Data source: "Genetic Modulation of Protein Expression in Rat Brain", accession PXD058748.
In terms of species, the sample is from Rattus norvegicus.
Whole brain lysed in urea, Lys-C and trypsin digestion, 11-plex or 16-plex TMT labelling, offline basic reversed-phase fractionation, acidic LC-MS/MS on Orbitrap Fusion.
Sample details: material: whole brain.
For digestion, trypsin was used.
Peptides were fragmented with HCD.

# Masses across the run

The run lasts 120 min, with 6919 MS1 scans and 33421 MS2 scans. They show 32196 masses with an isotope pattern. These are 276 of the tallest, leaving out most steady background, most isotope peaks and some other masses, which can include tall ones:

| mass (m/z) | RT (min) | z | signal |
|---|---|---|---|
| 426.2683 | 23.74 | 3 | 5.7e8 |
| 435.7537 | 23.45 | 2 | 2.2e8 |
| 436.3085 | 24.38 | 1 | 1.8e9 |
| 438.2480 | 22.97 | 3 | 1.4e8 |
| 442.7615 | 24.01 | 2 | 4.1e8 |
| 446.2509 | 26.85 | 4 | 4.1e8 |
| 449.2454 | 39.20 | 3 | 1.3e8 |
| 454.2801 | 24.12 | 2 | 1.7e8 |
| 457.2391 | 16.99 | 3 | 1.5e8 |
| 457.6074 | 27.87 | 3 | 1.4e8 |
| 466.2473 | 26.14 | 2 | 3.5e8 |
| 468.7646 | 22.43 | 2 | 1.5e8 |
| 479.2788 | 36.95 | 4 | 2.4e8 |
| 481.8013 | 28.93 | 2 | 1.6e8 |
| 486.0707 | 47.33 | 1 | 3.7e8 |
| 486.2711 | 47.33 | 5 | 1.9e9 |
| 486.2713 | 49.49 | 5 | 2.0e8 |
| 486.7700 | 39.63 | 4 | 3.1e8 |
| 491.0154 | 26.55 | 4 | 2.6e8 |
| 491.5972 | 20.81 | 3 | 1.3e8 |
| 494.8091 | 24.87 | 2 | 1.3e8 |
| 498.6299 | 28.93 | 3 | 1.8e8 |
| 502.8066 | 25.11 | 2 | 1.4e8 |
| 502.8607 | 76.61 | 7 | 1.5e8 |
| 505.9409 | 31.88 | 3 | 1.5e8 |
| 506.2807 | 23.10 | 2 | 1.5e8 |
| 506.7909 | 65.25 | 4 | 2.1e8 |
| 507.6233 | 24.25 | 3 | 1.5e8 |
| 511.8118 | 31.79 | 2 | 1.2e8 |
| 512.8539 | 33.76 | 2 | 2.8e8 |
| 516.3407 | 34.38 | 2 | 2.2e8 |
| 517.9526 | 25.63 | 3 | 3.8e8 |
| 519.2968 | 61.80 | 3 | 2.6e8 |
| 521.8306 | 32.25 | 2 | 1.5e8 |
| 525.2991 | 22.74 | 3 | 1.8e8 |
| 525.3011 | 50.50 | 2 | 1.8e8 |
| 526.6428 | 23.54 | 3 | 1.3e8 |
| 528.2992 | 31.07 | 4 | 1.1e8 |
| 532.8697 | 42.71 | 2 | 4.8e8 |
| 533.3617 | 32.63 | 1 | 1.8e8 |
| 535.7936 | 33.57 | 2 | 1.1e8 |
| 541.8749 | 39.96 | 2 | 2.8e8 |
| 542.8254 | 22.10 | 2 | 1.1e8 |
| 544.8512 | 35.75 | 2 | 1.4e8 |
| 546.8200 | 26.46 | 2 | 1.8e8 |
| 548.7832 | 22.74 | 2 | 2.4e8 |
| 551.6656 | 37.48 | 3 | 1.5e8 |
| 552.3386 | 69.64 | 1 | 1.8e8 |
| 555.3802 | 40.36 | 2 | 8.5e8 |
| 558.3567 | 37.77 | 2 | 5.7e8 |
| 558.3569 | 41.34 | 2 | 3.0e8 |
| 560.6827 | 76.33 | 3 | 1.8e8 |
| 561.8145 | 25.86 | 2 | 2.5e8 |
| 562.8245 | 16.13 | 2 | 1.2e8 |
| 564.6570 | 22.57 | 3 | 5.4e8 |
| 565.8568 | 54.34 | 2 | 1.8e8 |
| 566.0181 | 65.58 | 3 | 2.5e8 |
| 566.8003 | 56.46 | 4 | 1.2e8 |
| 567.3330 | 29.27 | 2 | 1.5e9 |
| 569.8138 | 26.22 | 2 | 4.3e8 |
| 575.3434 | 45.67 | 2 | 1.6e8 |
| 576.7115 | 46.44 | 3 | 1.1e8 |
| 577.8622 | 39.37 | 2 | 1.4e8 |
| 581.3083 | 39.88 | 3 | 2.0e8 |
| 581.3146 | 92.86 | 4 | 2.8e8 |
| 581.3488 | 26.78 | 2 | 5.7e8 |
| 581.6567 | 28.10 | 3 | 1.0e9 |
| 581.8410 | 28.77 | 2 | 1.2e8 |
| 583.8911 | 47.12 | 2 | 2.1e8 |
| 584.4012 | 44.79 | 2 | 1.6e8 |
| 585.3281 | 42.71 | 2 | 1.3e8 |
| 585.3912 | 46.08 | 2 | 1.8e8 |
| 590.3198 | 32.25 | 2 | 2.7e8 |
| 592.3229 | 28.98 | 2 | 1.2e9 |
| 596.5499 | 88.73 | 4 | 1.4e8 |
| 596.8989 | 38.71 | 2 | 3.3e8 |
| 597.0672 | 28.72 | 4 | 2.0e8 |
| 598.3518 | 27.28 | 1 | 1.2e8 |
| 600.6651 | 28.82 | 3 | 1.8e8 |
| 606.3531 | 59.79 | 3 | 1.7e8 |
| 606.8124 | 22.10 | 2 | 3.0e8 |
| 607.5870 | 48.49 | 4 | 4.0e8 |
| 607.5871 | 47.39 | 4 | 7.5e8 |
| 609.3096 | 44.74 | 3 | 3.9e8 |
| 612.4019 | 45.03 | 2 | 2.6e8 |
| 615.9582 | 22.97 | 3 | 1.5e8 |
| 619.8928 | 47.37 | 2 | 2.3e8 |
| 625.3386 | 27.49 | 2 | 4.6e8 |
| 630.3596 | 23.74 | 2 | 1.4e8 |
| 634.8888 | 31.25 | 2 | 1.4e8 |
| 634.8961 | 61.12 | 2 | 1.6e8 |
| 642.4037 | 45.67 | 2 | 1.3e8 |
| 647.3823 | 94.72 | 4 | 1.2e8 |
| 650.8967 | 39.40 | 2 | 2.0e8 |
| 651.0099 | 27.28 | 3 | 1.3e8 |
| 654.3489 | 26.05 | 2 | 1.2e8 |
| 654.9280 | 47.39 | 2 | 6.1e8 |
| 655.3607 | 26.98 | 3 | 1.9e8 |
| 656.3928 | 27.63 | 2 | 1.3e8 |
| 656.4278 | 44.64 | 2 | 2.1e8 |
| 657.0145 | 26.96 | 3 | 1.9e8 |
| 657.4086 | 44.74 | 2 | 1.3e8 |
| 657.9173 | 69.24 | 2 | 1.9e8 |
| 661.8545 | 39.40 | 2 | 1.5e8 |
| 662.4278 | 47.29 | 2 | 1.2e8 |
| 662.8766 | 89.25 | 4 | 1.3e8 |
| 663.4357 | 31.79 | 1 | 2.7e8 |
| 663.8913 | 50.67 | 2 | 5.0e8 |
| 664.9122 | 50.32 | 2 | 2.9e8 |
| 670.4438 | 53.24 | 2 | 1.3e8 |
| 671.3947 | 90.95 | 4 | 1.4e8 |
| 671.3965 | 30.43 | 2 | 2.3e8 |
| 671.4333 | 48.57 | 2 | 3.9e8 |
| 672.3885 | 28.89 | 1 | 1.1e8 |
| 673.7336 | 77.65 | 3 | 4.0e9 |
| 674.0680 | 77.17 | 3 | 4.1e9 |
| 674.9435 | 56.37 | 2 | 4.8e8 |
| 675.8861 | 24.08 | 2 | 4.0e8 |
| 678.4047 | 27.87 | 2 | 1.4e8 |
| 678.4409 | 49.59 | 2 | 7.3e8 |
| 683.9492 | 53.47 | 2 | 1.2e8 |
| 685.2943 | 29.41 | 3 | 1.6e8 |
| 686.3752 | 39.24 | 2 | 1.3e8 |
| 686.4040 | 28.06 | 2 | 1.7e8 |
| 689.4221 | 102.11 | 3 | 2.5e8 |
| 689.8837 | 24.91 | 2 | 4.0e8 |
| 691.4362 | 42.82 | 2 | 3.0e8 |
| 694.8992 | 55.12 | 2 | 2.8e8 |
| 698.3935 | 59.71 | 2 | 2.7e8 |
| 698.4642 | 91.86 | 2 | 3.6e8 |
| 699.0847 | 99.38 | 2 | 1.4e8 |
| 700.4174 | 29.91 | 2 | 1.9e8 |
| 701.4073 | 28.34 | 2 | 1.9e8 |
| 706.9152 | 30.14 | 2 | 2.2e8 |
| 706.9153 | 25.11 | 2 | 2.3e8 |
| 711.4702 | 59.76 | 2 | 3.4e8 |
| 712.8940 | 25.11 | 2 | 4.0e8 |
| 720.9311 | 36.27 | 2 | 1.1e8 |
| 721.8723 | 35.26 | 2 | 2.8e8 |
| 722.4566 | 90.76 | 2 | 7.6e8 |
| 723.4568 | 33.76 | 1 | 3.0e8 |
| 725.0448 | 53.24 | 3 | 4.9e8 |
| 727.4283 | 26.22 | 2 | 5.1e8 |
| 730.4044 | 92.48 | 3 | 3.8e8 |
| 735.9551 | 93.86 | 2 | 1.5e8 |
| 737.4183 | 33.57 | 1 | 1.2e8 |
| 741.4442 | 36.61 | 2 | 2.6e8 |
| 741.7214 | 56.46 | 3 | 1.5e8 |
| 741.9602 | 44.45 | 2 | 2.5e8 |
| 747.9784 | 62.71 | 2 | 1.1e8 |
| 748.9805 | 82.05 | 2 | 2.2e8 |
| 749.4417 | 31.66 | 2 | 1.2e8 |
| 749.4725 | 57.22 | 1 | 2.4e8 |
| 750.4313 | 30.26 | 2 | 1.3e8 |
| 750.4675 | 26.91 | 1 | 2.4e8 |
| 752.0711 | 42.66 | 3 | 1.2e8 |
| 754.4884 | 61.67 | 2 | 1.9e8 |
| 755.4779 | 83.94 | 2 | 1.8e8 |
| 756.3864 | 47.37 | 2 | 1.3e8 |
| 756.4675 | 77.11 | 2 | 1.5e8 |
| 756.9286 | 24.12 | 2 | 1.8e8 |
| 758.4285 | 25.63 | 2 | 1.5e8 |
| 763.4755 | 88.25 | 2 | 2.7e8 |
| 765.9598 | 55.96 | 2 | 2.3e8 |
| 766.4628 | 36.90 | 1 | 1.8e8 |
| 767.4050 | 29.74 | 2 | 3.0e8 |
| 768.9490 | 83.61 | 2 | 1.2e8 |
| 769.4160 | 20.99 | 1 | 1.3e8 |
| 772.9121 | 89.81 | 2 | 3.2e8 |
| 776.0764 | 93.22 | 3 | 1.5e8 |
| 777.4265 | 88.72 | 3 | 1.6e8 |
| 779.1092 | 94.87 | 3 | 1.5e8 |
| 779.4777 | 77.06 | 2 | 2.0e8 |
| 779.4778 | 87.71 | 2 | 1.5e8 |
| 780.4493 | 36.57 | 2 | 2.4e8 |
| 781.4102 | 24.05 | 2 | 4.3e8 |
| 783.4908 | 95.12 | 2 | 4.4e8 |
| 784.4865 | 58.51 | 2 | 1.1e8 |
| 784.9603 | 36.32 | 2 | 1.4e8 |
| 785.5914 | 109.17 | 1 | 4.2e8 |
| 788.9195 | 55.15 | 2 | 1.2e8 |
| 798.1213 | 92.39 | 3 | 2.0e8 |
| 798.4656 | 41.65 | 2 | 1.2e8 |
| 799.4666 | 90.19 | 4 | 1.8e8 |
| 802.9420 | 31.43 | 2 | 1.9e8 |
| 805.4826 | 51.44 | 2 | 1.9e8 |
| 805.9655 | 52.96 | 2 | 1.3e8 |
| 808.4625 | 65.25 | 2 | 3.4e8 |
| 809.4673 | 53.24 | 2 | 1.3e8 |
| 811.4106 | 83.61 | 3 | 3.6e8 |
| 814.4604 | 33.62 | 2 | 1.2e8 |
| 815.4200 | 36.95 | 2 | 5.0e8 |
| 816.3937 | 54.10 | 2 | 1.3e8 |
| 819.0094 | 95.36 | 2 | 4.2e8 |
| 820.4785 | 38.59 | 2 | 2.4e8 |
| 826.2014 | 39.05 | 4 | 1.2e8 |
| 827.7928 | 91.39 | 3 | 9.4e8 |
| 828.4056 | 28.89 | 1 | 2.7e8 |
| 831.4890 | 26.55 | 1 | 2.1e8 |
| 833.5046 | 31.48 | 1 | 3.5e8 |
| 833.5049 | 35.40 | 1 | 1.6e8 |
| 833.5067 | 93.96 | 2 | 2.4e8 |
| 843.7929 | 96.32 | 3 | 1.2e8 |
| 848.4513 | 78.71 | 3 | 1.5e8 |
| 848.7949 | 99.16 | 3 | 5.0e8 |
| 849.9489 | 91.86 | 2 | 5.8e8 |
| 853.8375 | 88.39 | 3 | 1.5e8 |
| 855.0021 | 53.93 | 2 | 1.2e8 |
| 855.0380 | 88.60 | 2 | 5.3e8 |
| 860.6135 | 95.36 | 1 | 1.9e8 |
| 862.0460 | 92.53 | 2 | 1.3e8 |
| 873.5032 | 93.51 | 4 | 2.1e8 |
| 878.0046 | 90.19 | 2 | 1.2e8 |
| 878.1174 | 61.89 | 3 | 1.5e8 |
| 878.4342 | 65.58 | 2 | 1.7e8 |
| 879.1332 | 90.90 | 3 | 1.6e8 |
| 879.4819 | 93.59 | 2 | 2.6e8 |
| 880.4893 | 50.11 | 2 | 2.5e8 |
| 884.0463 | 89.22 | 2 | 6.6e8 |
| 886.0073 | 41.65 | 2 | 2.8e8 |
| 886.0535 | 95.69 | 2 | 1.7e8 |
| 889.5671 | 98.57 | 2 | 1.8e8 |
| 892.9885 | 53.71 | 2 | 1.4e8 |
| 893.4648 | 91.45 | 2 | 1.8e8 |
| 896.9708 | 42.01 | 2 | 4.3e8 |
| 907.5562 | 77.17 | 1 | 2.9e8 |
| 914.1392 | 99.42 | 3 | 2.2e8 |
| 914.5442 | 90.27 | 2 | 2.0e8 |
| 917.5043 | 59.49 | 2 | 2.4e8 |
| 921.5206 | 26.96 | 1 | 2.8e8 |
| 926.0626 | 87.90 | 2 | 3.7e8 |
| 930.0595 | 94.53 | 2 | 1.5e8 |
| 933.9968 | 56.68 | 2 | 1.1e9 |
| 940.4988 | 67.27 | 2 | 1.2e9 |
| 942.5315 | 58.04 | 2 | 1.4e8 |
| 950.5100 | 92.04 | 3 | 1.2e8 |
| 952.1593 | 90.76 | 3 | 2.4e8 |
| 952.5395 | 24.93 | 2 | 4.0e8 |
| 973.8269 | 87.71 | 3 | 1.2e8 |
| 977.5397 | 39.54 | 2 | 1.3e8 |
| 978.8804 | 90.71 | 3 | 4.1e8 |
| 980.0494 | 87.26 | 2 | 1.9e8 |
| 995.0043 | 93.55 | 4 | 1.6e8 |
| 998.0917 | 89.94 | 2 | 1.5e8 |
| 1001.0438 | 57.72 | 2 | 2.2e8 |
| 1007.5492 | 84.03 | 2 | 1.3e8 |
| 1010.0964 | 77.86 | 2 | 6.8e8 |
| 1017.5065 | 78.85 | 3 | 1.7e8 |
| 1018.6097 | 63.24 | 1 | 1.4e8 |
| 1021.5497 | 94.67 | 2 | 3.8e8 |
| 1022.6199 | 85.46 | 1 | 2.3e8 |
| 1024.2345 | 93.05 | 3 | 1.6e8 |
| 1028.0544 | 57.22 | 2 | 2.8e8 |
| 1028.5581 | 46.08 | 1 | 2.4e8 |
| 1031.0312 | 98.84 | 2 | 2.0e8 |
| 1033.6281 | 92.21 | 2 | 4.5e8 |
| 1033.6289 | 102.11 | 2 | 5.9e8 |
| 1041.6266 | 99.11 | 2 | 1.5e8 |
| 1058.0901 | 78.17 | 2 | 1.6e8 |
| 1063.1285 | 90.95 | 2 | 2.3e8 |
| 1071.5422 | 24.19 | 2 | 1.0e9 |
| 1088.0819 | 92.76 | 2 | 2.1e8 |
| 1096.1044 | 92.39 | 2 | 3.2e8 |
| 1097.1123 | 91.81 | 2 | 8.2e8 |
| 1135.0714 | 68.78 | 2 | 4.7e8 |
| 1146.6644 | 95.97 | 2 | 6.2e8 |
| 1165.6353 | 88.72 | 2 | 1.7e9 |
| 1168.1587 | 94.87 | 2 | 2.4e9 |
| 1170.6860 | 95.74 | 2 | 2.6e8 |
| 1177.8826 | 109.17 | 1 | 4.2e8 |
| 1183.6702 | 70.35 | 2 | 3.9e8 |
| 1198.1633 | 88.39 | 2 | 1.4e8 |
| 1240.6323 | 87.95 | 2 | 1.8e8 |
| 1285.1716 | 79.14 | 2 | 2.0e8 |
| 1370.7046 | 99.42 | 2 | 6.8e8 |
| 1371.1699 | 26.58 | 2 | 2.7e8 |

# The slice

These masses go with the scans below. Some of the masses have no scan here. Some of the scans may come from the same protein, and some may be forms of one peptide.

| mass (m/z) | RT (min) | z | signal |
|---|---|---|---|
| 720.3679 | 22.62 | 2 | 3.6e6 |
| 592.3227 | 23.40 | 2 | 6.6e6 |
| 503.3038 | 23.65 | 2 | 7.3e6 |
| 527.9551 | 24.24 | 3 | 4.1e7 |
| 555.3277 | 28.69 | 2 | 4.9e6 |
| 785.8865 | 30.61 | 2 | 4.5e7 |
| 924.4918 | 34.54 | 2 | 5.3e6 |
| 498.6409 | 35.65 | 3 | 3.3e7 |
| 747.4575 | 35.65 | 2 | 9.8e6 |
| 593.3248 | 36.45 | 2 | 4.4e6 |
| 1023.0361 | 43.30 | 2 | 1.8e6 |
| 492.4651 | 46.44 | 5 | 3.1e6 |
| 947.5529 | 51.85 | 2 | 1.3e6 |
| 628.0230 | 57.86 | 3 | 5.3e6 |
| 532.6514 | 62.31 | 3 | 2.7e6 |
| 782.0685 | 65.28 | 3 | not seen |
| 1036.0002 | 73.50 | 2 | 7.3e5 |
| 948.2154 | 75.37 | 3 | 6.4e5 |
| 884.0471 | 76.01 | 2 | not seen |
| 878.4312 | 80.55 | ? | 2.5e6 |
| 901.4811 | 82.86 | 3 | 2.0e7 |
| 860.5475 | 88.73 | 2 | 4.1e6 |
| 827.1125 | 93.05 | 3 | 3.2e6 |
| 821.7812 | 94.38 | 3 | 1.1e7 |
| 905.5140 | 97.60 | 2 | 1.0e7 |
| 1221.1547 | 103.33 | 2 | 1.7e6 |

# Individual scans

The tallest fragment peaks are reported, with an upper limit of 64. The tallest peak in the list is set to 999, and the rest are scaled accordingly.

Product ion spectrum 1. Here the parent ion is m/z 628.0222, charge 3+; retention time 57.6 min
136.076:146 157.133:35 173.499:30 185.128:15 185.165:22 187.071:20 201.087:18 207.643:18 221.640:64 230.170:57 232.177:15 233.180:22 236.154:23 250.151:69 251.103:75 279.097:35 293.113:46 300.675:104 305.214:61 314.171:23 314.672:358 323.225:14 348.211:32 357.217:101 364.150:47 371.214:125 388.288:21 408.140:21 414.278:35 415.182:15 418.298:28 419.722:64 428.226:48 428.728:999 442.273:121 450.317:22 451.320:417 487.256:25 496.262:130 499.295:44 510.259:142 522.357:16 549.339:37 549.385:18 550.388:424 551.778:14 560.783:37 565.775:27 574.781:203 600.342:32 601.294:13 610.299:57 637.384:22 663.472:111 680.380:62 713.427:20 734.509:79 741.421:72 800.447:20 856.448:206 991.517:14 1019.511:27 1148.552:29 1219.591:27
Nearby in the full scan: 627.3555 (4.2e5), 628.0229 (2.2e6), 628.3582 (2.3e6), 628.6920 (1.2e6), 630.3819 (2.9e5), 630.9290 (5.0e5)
Best match: (+304.21)-HGEIDYEAIVK(+304.21)
Estimated confidence: secure, 99%
Competing matches: -
What each peak is: immonium Y 136.08, int(AI-CO) 157.13, int(AI) 185.13, int(GE) 187.07, int(EA) 201.09, b1++ 221.64, b2++ 250.15, int(DY-CO) 251.10, int(DY) 279.10, int(YE) 293.11, intact tag 305.21, int(EAI) 314.17, b3++ 314.67, int(YEA) 364.15, b4++ 371.21, int(DYE) 408.14, a1 414.28, int(GEID) 415.18, b5-H2O++ 419.72, b5++ 428.73, b1 442.27, y1 451.32, b2 499.30, b6++ 510.26, y2 550.39, b7-H2O++ 565.78, b7++ 574.78, a3 600.34, b8-H2O++ 601.29, b8++ 610.30, y3 663.47, a4 713.43, y4 734.51, b4 741.42, b5 856.45, a6 991.52, b6 1019.51, b7 1148.55, b8 1219.59

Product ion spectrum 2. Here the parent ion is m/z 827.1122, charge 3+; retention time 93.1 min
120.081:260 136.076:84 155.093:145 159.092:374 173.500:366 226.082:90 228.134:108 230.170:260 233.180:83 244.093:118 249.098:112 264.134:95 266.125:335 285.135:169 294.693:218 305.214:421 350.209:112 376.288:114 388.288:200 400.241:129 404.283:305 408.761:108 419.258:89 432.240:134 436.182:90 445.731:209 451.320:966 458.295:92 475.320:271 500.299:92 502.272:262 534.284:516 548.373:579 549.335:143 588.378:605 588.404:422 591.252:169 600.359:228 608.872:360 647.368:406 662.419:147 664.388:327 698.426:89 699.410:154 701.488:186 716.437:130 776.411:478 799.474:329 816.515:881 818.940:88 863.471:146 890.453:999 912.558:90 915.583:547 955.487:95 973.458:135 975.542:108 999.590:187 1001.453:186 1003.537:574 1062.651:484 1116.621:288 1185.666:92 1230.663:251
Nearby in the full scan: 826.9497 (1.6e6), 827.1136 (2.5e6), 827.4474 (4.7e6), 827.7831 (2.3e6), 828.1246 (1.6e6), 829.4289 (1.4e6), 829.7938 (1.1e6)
Best match: (+304.21)-NDIENILNWSIM(+15.99)QHK(+304.21)
Estimated confidence: secure, 99%
Competing matches: -
What each peak is: immonium W 159.09, y2++ 294.69, intact tag 305.21, y3-NH3++ 350.21, y4-CH4SO++ 400.24, b1 419.26, y4++ 432.24, y1 451.32, b2 534.28, y2 588.38, b3 647.37, y3-H2O 698.43, y3-NH3 699.41, y3 716.44, b4 776.41, y4-CH4SO 799.47, y4 863.47, b5 890.45, y5-CH4SO 912.56, a6 975.54, y6-CH4SO 999.59, b6 1003.54, b7 1116.62, y7-CH4SO 1185.67, b8 1230.66

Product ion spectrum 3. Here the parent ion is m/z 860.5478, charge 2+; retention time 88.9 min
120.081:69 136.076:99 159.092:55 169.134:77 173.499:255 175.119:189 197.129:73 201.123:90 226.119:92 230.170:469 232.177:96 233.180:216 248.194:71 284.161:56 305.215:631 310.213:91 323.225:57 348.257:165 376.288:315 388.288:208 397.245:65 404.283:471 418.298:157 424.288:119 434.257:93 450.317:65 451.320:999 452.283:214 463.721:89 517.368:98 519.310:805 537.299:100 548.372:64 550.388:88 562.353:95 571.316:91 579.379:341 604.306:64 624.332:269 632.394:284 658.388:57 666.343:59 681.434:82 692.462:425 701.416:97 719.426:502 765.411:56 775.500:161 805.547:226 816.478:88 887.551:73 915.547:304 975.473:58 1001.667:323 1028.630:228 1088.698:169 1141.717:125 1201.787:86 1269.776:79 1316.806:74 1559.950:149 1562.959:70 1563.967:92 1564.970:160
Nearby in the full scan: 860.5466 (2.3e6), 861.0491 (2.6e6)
Best match: (+304.21)-VDISPVLLQK(+304.21)
Estimated confidence: secure, 99%
Competing matches: -
What each peak is: int(PV-CO) 169.13, int(PV) 197.13, int(IS) 201.12, int(SPV) 284.16, intact tag 305.22, int(PVL) 310.21, a1 376.29, int(ISPV) 397.25, b1 404.28, y1 451.32, b2 519.31, y2-NH3 562.35, y2 579.38, b3 632.39, y3 692.46, b4-H2O 701.42, b4 719.43, y4 805.55, b5 816.48, a6 887.55, b6 915.55, y6 1001.67, b7 1028.63, y7 1088.70, b8 1141.72, y8 1201.79, b9 1269.78, y9 1316.81

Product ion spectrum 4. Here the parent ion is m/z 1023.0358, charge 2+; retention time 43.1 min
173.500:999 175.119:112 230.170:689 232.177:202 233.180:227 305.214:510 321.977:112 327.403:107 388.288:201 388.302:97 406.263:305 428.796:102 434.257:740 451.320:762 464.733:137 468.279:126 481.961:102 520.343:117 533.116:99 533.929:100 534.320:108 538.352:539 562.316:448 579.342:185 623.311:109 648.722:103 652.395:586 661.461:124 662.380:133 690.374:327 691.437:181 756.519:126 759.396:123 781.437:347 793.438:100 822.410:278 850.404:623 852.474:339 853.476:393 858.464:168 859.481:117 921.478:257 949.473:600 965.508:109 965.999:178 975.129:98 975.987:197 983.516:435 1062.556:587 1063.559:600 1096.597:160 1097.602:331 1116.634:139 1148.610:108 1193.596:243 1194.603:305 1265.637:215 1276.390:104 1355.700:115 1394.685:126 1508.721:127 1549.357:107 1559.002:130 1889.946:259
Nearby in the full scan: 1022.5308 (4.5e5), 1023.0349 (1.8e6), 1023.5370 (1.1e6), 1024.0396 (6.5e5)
Best match: (+304.21)-EQQC(+57.02)VIMAENSK(+304.21)
Estimated confidence: secure, 99%
Competing matches: -
What each peak is: intact tag 305.21, a1 406.26, b1 434.26, y1 451.32, y2-H2O 520.34, a2 534.32, y2 538.35, b2 562.32, y3 652.40, a3 662.38, b3 690.37, y4 781.44, a4 822.41, b4 850.40, y5 852.47, a5 921.48, b5 949.47, y6-H2O 965.51, y6 983.52, b6 1062.56, b6 iso1 1063.56, y7 1096.60, b7 1193.60, b7 iso1 1194.60, y9 1355.70

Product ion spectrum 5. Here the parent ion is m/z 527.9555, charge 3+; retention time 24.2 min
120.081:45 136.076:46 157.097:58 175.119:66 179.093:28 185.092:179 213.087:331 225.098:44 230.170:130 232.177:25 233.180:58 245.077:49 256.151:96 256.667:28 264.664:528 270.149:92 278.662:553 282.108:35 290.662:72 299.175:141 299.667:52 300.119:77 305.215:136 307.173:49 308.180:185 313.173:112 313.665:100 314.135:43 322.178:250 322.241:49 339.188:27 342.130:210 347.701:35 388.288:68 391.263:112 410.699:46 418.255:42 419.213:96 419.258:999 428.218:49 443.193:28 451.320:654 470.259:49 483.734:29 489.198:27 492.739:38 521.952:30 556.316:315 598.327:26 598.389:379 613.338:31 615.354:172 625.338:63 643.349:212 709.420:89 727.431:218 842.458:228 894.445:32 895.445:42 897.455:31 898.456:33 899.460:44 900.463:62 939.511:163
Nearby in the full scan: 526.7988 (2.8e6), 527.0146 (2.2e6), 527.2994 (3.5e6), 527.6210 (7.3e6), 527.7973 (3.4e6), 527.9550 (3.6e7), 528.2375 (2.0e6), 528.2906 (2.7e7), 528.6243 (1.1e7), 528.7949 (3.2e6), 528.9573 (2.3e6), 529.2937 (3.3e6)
Best match: (+304.21)-NHSPDEFK(+304.21)
Estimated confidence: secure, 99%
Competing matches: -
What each peak is: immonium F 120.08, int(SP-CO) 157.10, int(SP) 185.09, int(PD) 213.09, int(HS) 225.10, int(DE) 245.08, b2-NH3++ 270.15, b2++ 278.66, int(SPD-H2O) 282.11, int(SPD) 300.12, intact tag 305.22, b3-H2O++ 313.17, b3-NH3++ 313.67, b3++ 322.18, int(PDE) 342.13, a1 391.26, b5-H2O++ 419.21, b1 419.26, b5++ 428.22, y1 451.32, y5++ 470.26, b6-H2O++ 483.73, int(PDEF) 489.20, b6++ 492.74, p-H2O+++ 521.95, b2 556.32, y2 598.39, a3 615.35, b3-H2O 625.34, b3 643.35, y3-H2O 709.42, y3 727.43, y4 842.46, y5 939.51

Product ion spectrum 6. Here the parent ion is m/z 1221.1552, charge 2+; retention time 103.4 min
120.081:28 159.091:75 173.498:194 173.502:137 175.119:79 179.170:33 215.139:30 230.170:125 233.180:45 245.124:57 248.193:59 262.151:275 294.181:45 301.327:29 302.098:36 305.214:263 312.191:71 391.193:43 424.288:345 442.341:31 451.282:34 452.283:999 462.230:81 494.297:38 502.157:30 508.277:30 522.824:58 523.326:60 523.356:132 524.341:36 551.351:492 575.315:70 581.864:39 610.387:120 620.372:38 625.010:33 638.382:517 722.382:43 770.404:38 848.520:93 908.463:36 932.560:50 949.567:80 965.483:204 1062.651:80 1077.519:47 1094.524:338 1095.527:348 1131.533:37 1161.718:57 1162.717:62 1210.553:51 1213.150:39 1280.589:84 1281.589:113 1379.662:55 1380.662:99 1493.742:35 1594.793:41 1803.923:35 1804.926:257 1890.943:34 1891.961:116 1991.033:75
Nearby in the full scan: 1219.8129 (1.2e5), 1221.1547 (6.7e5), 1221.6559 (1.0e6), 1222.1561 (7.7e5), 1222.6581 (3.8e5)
Best match: (+304.21)-FVSPLTLVADEGWFIAESR
Estimated confidence: secure, 99%
Competing matches: -
What each peak is: immonium F 120.08, immonium W 159.09, y1 175.12, int(LT) 215.14, y2-NH3 245.12, y2 262.15, int(PLT-H2O) 294.18, int(DEG) 302.10, intact tag 305.21, int(PLT) 312.19, y3 391.19, a1 424.29, b1 452.28, y4 462.23, a2 523.36, int(PLTLV) 524.34, b2 551.35, y5 575.32, a3 610.39, b3-H2O 620.37, b3 638.38, y6 722.38, b5 848.52, y7 908.46, b6 949.57, y8 965.48, b7 1062.65, y9 1094.52, y9 iso1 1095.53, b8 1161.72, b8 iso1 1162.72, y11 1280.59, y11 iso1 1281.59, y12 1379.66, y16 1803.92, y17 1890.94

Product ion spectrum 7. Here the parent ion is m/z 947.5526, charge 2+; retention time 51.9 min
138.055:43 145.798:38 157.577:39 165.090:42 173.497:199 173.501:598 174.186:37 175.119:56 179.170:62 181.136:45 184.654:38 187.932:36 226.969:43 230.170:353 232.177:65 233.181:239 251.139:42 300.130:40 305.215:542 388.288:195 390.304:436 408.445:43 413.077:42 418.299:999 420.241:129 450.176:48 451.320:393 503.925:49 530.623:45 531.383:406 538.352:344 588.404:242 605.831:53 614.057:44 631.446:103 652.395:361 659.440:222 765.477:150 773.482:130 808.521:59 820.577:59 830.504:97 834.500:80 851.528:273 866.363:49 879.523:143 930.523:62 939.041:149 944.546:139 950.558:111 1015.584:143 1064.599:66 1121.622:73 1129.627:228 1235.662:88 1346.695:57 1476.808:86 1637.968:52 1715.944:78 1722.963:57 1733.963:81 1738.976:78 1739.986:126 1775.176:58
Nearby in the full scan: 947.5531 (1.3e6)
Best match: (+304.21)-LLGANGNANINSK(+304.21)
Estimated confidence: secure, 99%
Competing matches: -
What each peak is: int(NAN) 300.13, intact tag 305.22, a1 390.30, b1 418.30, y1 451.32, b2 531.38, y2 538.35, b3 588.40, a4 631.45, y3 652.40, b4 659.44, y4 765.48, b5 773.48, b6 830.50, y5 879.52, p-NH3++ 939.04, b7 944.55, y6 950.56, b8 1015.58, y7 1064.60, y8 1121.62, b9 1129.63, y9 1235.66, y11-NH3 1346.70, y12 1476.81

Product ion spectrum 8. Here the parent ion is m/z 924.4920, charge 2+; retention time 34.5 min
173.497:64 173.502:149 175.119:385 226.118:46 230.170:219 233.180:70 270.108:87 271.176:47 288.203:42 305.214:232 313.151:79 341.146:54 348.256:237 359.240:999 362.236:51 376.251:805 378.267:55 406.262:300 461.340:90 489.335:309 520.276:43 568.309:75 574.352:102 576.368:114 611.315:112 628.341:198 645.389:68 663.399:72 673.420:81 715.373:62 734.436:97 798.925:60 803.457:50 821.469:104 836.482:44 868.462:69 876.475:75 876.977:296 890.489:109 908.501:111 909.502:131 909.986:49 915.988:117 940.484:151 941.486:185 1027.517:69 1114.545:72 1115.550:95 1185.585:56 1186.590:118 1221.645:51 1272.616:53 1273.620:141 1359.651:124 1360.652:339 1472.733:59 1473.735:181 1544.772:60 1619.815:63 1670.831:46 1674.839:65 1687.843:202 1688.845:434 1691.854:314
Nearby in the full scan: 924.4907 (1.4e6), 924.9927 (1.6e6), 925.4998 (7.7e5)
Best match: (+304.21)-AISSASSPQSPGDALR
Estimated confidence: secure, 99%
Competing matches: -
What each peak is: y1 175.12, int(PQ) 226.12, int(PGD) 270.11, y2-NH3 271.18, y2 288.20, intact tag 305.21, int(SPQ) 313.15, int(PGDA) 341.15, a1 348.26, y3 359.24, b1 376.25, a2 461.34, b2 489.34, b3 576.37, y6-NH3 611.32, y6 628.34, b4-H2O 645.39, b4 663.40, y7 715.37, b5 734.44, b6-H2O 803.46, b6 821.47, b7-H2O 890.49, b7 908.50, y9 940.48, y10 1027.52, y11 1114.55, y11 iso1 1115.55, y12 1185.59, y13 1272.62, y14 1359.65, y15 1472.73

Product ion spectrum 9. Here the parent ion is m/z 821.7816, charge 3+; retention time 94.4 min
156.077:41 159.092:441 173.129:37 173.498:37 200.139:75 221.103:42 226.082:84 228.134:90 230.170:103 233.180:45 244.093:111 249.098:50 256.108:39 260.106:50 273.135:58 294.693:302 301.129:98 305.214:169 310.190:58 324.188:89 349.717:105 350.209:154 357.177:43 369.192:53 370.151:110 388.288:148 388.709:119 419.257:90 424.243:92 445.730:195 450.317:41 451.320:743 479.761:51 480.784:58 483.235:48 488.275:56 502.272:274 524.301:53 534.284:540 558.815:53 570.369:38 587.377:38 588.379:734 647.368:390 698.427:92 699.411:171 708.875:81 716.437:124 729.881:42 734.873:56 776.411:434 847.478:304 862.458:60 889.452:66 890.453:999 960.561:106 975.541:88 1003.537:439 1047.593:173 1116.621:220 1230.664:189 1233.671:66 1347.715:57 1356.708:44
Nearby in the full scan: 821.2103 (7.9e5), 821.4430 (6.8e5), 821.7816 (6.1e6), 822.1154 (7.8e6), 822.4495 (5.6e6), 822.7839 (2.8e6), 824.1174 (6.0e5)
Against scan 2, the neutral mass is about 15.99 Da lighter. The peaks in common include scan 2's b5, b6, b7, b8, y1, y2, y2++ and y3. Shifted by that mass, divided by the ion's charge: that scan's y4 to 847.48, y4++ to 424.24.
Best match: (+304.21)-NDIENILNWSIMQHK(+304.21)
Estimated confidence: secure, 99%
Competing matches: -
What each peak is: immonium W 159.09, int(NI-CO) 200.14, int(EN-H2O) 226.08, int(NI) 228.13, int(EN) 244.09, int(MQ) 260.11, int(NW-CO) 273.14, y2++ 294.69, int(NW) 301.13, intact tag 305.21, y3-NH3++ 350.21, int(IEN) 357.18, b1 419.26, y4++ 424.24, y1 451.32, y5++ 480.78, y6++ 524.30, b2 534.28, y2-H2O 570.37, y2 588.38, b3 647.37, y3-H2O 698.43, y3-NH3 699.41, y3 716.44, b4 776.41, y4 847.48, a5 862.46, b5 890.45, y5 960.56, a6 975.54, b6 1003.54, y6 1047.59, b7 1116.62, b8 1230.66, y7 1233.67, y8 1347.72

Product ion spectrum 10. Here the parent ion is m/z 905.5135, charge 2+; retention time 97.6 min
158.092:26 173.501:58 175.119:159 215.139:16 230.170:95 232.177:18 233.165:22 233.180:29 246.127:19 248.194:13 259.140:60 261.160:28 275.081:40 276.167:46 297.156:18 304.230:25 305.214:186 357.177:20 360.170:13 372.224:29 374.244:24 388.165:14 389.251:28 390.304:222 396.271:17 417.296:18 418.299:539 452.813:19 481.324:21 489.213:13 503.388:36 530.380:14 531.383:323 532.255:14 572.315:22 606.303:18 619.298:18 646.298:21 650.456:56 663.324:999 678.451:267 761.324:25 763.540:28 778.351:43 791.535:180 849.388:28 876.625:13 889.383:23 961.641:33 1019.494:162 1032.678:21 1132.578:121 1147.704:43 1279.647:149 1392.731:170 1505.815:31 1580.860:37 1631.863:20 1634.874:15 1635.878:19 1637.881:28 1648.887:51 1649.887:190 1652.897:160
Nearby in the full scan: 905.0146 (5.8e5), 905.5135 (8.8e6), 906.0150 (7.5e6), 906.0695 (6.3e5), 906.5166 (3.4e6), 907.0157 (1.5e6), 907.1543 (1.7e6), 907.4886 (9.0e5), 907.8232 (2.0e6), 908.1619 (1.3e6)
Best match: (+304.21)-LLFLLGADGGC(+57.02)ITR
Estimated confidence: secure, 99%
Competing matches: -
What each peak is: y1-NH3 158.09, y1 175.12, int(IT) 215.14, int(LF-CO) 233.17, y2-NH3 259.14, int(LF) 261.16, int(GGC(+57.02)) 275.08, y2 276.17, intact tag 305.21, int(LGAD) 357.18, y3-NH3 372.22, int(LFL) 374.24, int(GGC(+57.02)I) 388.17, y3 389.25, a1 390.30, b1 418.30, a2 503.39, b2 531.38, y4-NH3 532.26, y5 606.30, y6-NH3 646.30, a3 650.46, y6 663.32, b3 678.45, y7-NH3 761.32, a4 763.54, y7 778.35, b4 791.54, y8 849.39, y9-NH3 889.38, b6 961.64, y10 1019.49, b7 1032.68, y11 1132.58, b8 1147.70, y12 1279.65, y13 1392.73

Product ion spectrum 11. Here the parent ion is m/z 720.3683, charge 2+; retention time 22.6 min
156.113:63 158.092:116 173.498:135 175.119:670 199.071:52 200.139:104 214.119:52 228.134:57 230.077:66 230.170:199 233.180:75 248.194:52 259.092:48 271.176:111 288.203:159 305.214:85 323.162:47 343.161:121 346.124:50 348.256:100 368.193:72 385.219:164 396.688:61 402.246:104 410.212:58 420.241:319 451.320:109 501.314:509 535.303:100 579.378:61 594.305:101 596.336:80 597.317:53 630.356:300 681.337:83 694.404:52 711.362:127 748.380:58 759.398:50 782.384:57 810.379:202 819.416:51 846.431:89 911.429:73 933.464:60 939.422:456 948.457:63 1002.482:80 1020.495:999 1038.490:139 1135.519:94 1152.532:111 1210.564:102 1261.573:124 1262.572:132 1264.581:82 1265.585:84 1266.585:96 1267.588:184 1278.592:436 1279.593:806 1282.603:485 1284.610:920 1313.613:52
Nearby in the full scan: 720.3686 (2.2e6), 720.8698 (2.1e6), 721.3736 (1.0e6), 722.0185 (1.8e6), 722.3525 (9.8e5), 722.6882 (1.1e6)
Best match: (+304.21)-DSSSEEVNLR
Estimated confidence: secure, 99%
Competing matches: -
What each peak is: y1-NH3 158.09, y1 175.12, int(NL-CO) 200.14, int(VN) 214.12, int(NL) 228.13, int(EE) 259.09, y2-NH3 271.18, y2 288.20, intact tag 305.21, int(EVN) 343.16, int(SEE) 346.12, y3-NH3 385.22, y3 402.25, b1 420.24, y4 501.31, b3 594.31, y5 630.36, b4 681.34, p-H2O++ 711.36, y6 759.40, a5 782.38, b5 810.38, y7 846.43, a6 911.43, y8 933.46, b6 939.42, y9-H2O 1002.48, y9 1020.50, b7 1038.49, b8 1152.53

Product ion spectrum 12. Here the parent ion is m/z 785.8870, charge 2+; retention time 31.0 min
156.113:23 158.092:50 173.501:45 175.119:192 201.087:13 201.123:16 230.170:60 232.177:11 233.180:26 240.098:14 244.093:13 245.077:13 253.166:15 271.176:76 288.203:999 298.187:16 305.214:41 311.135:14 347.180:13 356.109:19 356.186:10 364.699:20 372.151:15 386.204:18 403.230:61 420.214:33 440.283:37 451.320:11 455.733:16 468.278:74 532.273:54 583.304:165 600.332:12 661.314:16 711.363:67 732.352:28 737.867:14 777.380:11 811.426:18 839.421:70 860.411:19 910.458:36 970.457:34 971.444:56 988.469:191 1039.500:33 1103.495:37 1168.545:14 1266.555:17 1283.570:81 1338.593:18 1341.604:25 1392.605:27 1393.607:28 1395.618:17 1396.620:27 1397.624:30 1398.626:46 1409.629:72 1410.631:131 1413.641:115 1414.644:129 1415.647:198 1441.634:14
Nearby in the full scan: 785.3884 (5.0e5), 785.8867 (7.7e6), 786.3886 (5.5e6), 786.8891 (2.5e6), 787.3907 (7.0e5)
Best match: (+304.21)-YDQQAEEDLR
Estimated confidence: secure, 99%
Competing matches: -
What each peak is: y1-NH3 158.09, y1 175.12, int(AE) 201.09, int(DQ) 244.09, int(ED) 245.08, y2-NH3 271.18, y2 288.20, intact tag 305.21, int(DQQ) 372.15, y3-NH3 386.20, y3 403.23, a1 440.28, b1 468.28, y4 532.27, b2 583.30, y5 661.31, b3 711.36, y6 732.35, p-NH3++ 777.38, a4 811.43, b4 839.42, y7 860.41, b5 910.46, y8-H2O 970.46, y8-NH3 971.44, y8 988.47, b6 1039.50, y9 1103.50, b7 1168.55, b8-NH3 1266.56, b8 1283.57

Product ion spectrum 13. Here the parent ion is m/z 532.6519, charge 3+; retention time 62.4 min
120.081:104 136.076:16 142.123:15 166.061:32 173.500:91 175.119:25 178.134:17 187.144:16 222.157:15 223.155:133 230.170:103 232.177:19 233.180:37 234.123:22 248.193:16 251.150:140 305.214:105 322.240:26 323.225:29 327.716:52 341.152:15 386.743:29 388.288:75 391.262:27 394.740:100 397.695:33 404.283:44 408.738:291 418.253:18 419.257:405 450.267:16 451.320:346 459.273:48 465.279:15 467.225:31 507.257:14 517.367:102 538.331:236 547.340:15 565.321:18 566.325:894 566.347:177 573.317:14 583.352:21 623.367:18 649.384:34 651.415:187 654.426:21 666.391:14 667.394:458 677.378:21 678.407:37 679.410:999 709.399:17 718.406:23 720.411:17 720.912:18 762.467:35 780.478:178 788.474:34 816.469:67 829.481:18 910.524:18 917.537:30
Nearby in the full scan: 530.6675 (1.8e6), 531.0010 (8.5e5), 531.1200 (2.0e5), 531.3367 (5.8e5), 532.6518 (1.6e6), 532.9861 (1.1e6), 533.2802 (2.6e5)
Best match: (+304.21)-NFLHLTDK(+304.21)
Estimated confidence: secure, 99%
Competing matches: -
What each peak is: immonium F 120.08, int(LH-CO) 223.16, int(LH) 251.15, intact tag 305.21, a1 391.26, b4++ 408.74, b1 419.26, y5-H2O++ 450.27, y1 451.32, y5++ 459.27, b5++ 465.28, int(HLTD) 467.23, a2 538.33, b2 566.33, y2 566.35, b7++ 573.32, y3-H2O 649.38, a3 651.42, y3 667.39, b3 679.41, y4-H2O 762.47, y4 780.48, a4 788.47, b4 816.47, y5 917.54

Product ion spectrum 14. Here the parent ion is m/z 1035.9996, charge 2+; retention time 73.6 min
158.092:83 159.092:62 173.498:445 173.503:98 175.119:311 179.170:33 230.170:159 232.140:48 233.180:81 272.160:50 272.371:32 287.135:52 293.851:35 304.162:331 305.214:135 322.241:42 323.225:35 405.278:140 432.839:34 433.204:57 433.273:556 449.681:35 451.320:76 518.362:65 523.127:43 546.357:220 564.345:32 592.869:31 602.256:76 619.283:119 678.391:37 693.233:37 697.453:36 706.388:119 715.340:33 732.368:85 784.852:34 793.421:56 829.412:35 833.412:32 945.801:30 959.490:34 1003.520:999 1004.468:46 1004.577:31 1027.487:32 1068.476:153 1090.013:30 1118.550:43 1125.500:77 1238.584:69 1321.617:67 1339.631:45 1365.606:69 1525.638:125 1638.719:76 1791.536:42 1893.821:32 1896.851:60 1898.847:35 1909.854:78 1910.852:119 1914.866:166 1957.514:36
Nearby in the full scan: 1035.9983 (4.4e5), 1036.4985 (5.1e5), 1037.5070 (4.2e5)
Best match: (+304.21)-QIC(+57.02)SC(+57.02)DGLTIWEER
Estimated confidence: secure, 99%
Competing matches: -
What each peak is: y1-NH3 158.09, immonium W 159.09, y1 175.12, int(GLT) 272.16, y2-NH3 287.14, y2 304.16, intact tag 305.21, a1 405.28, y3 433.20, b1 433.27, a2 518.36, int(C(+57.02)SC(+57.02)D) 523.13, b2 546.36, y4-NH3 602.26, y4 619.28, a3 678.39, b3 706.39, y5-NH3 715.34, y5 732.37, b4 793.42, y6 833.41, y8 1003.52, p-NH3++ 1027.49, b6 1068.48, y9 1118.55, b7 1125.50, b8 1238.58, b9-H2O 1321.62, b9 1339.63, y11 1365.61, y12 1525.64, y13 1638.72

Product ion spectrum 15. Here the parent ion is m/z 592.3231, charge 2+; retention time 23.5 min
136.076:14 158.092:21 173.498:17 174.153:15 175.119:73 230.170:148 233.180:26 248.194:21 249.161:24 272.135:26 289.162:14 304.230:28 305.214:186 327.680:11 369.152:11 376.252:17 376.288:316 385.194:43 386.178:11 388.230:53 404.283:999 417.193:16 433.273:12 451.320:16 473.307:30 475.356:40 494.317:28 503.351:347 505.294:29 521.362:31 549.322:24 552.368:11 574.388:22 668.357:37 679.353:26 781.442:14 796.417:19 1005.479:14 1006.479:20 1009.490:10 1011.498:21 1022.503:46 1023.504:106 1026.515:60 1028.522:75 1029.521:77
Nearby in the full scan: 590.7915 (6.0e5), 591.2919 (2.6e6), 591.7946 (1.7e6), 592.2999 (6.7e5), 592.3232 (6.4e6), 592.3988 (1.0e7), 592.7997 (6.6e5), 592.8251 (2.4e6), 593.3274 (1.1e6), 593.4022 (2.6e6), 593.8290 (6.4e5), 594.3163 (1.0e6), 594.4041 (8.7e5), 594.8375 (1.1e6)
Best match: (+304.21)-AEYLNNR
Estimated confidence: probable, 90%
Competing matches: -
What each peak is: immonium Y 136.08, y1-NH3 158.09, y1 175.12, y2-NH3 272.14, y2 289.16, intact tag 305.21, b1 376.25, y3-H2O 385.19, y3-NH3 386.18, b2 505.29, b3 668.36, y5 679.35, b4 781.44

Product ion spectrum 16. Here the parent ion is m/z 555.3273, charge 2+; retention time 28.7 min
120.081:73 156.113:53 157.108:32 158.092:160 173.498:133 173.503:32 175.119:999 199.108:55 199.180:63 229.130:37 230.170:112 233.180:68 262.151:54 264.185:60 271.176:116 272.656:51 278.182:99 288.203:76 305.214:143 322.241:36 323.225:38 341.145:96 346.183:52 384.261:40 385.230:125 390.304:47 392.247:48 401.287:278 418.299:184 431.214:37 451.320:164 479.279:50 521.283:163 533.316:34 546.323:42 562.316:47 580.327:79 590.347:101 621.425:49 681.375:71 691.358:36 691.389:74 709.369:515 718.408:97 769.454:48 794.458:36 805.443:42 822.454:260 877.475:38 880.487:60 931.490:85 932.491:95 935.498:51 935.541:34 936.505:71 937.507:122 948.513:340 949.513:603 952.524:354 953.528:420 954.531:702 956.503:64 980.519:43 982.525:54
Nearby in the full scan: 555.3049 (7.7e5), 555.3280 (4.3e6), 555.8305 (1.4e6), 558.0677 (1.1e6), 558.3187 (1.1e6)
Best match: (+304.21)-SSTELLR
Estimated confidence: secure, 99%
Competing matches: -
What each peak is: y1-H2O 157.11, y1-NH3 158.09, y1 175.12, y2-NH3 271.18, y2 288.20, intact tag 305.21, y3-NH3 384.26, b1 392.25, y3 401.29, int(STEL) 431.21, b2 479.28, p-H2O++ 546.32, b3-H2O 562.32, b3 580.33, a4 681.38, b4-H2O 691.36, b4 709.37, y6 718.41, a5 794.46, b5 822.45, b6 935.54

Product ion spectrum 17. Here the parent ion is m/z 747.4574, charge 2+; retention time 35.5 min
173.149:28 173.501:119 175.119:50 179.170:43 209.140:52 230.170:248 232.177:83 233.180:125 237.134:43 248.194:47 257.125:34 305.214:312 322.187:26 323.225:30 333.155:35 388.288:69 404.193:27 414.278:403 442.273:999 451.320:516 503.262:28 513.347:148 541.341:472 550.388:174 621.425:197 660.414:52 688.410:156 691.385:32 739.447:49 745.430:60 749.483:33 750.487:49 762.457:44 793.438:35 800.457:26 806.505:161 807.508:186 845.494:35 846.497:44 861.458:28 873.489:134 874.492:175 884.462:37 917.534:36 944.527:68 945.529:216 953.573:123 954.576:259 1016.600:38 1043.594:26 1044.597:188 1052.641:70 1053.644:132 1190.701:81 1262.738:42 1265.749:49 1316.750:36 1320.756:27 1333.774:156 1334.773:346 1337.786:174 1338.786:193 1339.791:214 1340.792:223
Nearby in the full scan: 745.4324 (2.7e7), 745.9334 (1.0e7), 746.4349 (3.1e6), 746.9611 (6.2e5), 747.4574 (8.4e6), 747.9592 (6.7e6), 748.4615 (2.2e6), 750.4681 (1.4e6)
Best match: (+304.21)-HVFGQAVK(+304.21)
Estimated confidence: secure, 99%
Competing matches: -
What each peak is: int(GQA) 257.13, intact tag 305.21, int(FGQ) 333.16, int(FGQA) 404.19, a1 414.28, b1 442.27, y1 451.32, a2 513.35, b2 541.34, y2 550.39, y3 621.43, a3 660.41, b3 688.41, b4 745.43, y4 749.48, y5 806.51, a5 845.49, b5 873.49, b6 944.53, y6 953.57, b7 1043.59, y7 1052.64

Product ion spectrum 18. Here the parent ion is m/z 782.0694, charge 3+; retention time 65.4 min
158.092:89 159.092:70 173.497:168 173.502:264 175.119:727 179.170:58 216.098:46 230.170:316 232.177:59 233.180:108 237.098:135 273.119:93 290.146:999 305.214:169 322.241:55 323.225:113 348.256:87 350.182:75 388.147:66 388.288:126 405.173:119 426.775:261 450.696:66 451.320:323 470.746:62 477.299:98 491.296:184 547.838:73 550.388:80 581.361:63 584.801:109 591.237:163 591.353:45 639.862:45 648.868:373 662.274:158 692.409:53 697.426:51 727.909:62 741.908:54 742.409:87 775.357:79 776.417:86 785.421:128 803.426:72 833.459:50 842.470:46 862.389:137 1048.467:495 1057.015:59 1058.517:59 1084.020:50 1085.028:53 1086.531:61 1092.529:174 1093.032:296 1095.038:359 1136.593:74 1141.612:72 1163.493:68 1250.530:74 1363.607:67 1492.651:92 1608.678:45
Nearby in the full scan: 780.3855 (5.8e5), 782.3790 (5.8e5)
Best match: (+304.21)-K(+304.21)DELSDWSLAGEDDR
Estimated confidence: secure, 99%
Competing matches: -
What each peak is: y1-NH3 158.09, immonium W 159.09, y1 175.12, y2-NH3 273.12, y2 290.15, intact tag 305.21, y3-NH3 388.15, y3 405.17, b2++ 426.78, b3++ 491.30, b4++ 547.84, y5 591.24, b5++ 591.35, b6-H2O++ 639.86, b6++ 648.87, y6 662.27, b7++ 741.91, b7++ iso1 742.41, y7 775.36, b8-H2O++ 776.42, b8++ 785.42, b9-NH3++ 833.46, y8 862.39, y9 1048.47, y10 1163.49, y11 1250.53, y12 1363.61, y13 1492.65

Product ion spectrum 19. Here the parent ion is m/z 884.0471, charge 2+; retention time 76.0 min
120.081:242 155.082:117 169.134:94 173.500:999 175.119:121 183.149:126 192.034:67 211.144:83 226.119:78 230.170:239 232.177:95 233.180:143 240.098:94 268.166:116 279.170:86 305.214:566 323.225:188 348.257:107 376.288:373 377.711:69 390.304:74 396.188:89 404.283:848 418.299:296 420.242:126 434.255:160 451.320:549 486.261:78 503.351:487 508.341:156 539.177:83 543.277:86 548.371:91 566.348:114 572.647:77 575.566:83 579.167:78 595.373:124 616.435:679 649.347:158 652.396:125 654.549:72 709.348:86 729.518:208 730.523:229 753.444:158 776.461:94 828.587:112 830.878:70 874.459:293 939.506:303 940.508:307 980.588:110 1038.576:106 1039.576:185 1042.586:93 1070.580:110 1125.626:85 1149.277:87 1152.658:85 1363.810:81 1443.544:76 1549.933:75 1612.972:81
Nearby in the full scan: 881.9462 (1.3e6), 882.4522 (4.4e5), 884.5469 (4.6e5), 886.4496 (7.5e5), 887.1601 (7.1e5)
Best match: (+304.21)-VVLIVGETGSGK(+304.21)
Estimated confidence: secure, 99%
Competing matches: -
What each peak is: intact tag 305.21, a1 376.29, b1 404.28, y1 451.32, b2 503.35, y2 508.34, y3 595.37, b3 616.44, y4 652.40, b4 729.52, y5 753.44, b5 828.59, y7 939.51, y7 iso1 940.51, y8 1038.58, y11 1363.81

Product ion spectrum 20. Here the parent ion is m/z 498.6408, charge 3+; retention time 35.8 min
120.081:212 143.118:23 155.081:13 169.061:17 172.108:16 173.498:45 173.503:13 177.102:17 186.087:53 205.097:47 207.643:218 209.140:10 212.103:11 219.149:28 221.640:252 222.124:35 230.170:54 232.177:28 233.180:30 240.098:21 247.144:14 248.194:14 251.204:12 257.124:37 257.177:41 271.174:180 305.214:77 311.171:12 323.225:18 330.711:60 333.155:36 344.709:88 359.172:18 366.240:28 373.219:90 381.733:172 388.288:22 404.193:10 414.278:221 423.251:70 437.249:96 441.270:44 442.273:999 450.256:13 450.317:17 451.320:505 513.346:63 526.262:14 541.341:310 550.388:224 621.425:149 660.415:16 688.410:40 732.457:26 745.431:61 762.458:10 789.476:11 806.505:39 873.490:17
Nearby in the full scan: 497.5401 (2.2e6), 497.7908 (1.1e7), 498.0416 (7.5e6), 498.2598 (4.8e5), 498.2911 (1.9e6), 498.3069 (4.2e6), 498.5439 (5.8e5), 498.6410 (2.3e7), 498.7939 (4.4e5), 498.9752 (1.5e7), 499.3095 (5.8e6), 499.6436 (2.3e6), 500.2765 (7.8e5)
Same neutral mass as scan 17, in a different charge state and at about the same time. The peaks in common include that scan's b2, b3, b4, b5, y1, y2, y3 and y5.
Best match: (+304.21)-HVFGQAVK(+304.21)
Estimated confidence: secure, 99%
Competing matches: -
What each peak is: immonium F 120.08, int(FG-CO) 177.10, int(GQ) 186.09, int(FG) 205.10, int(VF-CO) 219.15, b1++ 221.64, int(VF) 247.14, int(GQA) 257.12, b2++ 271.17, intact tag 305.21, int(FGQ) 333.16, b3++ 344.71, b4++ 373.22, int(FGQA) 404.19, a1 414.28, b5++ 437.25, b1 442.27, y1 451.32, a2 513.35, b2 541.34, y2 550.39, y3 621.43, a3 660.42, b3 688.41, y4-NH3 732.46, b4 745.43, y5-NH3 789.48, y5 806.51, b5 873.49

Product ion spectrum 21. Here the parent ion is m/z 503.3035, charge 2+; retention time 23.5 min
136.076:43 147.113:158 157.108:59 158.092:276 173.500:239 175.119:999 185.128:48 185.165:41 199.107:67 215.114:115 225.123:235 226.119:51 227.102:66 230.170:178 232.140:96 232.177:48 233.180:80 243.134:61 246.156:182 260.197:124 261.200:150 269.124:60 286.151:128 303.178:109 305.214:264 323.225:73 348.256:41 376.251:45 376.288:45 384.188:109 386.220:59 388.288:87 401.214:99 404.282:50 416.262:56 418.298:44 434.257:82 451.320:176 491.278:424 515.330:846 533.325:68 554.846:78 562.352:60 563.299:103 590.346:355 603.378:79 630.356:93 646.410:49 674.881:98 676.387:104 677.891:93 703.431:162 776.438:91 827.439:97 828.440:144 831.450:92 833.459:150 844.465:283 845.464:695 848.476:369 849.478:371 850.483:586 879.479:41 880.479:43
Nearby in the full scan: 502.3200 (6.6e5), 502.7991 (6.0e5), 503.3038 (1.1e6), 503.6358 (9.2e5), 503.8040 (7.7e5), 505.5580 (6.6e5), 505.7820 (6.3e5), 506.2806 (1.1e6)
Best match: (+304.21)-ADVIAGR
Estimated confidence: secure, 98%
Competing matches: -
What each peak is: y1-H2O 157.11, y1-NH3 158.09, y1 175.12, y2-NH3 215.11, y2 232.14, y3-NH3 286.15, y3 303.18, intact tag 305.21, a1 348.26, b1 376.25, y4 416.26, b2 491.28, y5 515.33, a3 562.35, b3 590.35, y6 630.36, b4 703.43

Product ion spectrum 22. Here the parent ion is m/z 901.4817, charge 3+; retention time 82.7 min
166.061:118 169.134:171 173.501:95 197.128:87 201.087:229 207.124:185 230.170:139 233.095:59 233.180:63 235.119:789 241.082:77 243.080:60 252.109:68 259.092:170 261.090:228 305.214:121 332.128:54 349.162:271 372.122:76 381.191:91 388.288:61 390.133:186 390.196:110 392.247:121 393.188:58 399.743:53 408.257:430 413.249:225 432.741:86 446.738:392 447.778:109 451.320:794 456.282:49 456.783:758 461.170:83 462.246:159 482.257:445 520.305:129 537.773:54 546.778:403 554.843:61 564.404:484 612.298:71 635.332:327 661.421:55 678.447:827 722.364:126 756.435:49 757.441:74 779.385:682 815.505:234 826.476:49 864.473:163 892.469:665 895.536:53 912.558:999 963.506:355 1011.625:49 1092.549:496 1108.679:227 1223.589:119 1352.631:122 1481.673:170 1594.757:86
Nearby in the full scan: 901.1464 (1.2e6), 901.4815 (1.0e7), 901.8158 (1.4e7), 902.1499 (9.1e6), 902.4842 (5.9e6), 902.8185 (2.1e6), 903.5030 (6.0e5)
Best match: (+304.21)-SQDSGIAEMEELPVPHNIK(+304.21)
Estimated confidence: secure, 99%
Competing matches: -
What each peak is: int(PV-CO) 169.13, int(PV) 197.13, int(AE) 201.09, int(PH-CO) 207.12, int(EM-CO) 233.10, int(PH) 235.12, int(EE-H2O) 241.08, int(EM-H2O) 243.08, int(HN) 252.11, int(EE) 259.09, int(EM) 261.09, intact tag 305.21, int(AEM) 332.13, int(PHN) 349.16, int(EME-H2O) 372.12, int(EME) 390.13, b1 392.25, y4-NH3++ 399.74, y4++ 408.26, y1 451.32, y5++ 456.78, int(AEME) 461.17, int(PHNI) 462.25, b2 520.31, y7++ 554.84, y2 564.40, b3 635.33, y3-NH3 661.42, y3 678.45, b4 722.36, b5 779.39, y4 815.51, a6 864.47, b6 892.47, y5-NH3 895.54, y5 912.56, b7 963.51, y6 1011.63, b8 1092.55, y7 1108.68, b9 1223.59, b10 1352.63, b11 1481.67, b12 1594.76

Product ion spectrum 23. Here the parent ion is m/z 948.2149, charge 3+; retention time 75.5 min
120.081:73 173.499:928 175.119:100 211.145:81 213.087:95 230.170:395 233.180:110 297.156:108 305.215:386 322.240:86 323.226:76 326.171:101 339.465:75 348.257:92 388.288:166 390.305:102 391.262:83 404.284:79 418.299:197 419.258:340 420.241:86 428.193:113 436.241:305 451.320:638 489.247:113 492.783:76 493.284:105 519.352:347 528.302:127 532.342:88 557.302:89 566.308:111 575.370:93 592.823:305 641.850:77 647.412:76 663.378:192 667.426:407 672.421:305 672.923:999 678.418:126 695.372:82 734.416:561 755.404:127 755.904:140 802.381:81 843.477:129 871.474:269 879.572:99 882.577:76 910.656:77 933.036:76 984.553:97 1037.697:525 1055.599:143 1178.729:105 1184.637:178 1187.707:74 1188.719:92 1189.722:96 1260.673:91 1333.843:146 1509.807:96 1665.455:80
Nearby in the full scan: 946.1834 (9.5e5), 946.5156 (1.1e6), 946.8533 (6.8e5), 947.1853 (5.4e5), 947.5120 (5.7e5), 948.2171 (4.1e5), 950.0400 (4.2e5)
Best match: (+304.21)-NPFAHLAEPLDPAQPGK(+304.21)K(+304.21)
Estimated confidence: secure, 99%
Competing matches: -
What each peak is: immonium F 120.08, int(PL) 211.15, int(DP) 213.09, int(PAQ) 297.16, intact tag 305.22, int(PLD) 326.17, a1 391.26, b1 419.26, b5++ 436.24, y1 451.32, b6++ 492.78, y4++ 519.35, b7++ 528.30, int(PFAHL) 566.31, b8++ 592.82, b3 663.38, y7++ 667.43, b4 734.42, b11++ 755.40, b11++ iso1 755.90, a5 843.48, b5 871.47, b6 984.55, y4 1037.70, b7 1055.60, b8 1184.64, y7 1333.84, b11 1509.81

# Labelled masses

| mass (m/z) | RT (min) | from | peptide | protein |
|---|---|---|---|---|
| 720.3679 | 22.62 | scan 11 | (+304.21)-DSSSEEVNLR | Spart |
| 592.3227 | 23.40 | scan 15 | (+304.21)-AEYLNNR | Plg |
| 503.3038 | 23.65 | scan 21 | (+304.21)-ADVIAGR | Phyhipl |
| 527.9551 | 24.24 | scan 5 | (+304.21)-NHSPDEFK(+304.21) | Mecr |
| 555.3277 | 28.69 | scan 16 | (+304.21)-SSTELLR | Mecr |
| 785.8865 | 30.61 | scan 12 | (+304.21)-YDQQAEEDLR | Cnn3 |
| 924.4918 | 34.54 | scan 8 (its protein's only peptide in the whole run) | (+304.21)-AISSASSPQSPGDALR | Zfr (rests on one peptide) |
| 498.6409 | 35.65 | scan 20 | (+304.21)-HVFGQAVK(+304.21) | Coro1c |
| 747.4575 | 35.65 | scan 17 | (+304.21)-HVFGQAVK(+304.21) | Coro1c |
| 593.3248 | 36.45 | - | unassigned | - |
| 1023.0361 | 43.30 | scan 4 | (+304.21)-EQQC(+57.02)VIMAENSK(+304.21) | Plg |
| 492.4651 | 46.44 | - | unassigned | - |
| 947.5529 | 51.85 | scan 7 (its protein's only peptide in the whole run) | (+304.21)-LLGANGNANINSK(+304.21) | Ahi1 (rests on one peptide) |
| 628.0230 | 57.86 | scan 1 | (+304.21)-HGEIDYEAIVK(+304.21) | Psmc6 |
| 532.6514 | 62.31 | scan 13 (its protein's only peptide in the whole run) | (+304.21)-NFLHLTDK(+304.21) | Usp47 (rests on one peptide) |
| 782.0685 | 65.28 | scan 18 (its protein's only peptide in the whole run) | (+304.21)-K(+304.21)DELSDWSLAGEDDR | Fxr1 (rests on one peptide) |
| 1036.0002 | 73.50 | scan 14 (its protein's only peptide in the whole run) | (+304.21)-QIC(+57.02)SC(+57.02)DGLTIWEER | Ccs (rests on one peptide) |
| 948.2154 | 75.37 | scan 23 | (+304.21)-NPFAHLAEPLDPAQPGK(+304.21)K(+304.21) | Aco1 |
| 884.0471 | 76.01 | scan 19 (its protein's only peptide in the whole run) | (+304.21)-VVLIVGETGSGK(+304.21) | Ythdc2 (rests on one peptide) |
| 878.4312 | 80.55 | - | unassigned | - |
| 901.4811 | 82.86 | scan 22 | (+304.21)-SQDSGIAEMEELPVPHNIK(+304.21) | Phyhipl |
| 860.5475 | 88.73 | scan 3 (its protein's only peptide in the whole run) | (+304.21)-VDISPVLLQK(+304.21) | Mre11 (rests on one peptide) |
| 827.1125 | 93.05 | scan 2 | (+304.21)-NDIENILNWSIM(+15.99)QHK(+304.21) | Aco1 |
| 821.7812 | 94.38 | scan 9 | (+304.21)-NDIENILNWSIMQHK(+304.21) | Aco1 |
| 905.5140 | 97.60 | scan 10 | (+304.21)-LLFLLGADGGC(+57.02)ITR | Ndufs1 |
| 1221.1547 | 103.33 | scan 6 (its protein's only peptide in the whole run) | (+304.21)-FVSPLTLVADEGWFIAESR | Enpp6 (rests on one peptide) |

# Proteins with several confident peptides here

- Scans 2, 9 and 23: 2 peptides of Cytoplasmic aconitate hydratase (Aco1, Q63270). These scans cover residues 3-20 and 58-72 of its 889 residues.
- Scans 4 and 15: 2 peptides of Plasminogen (Plg, Q01177). These scans cover residues 70-81 and 734-740 of its 812 residues.
- Scans 5 and 16: 2 peptides of Enoyl-[acyl-carrier-protein] reductase, mitochondrial (Mecr, Q9Z311). These scans cover residues 268-274 and 318-325 of its 373 residues.
- Scans 21 and 22: 2 peptides of Phytanoyl-CoA hydroxylase-interacting protein-like (Phyhipl, Q6AYN4). These scans cover residues 38-56 and 172-178 of its 375 residues.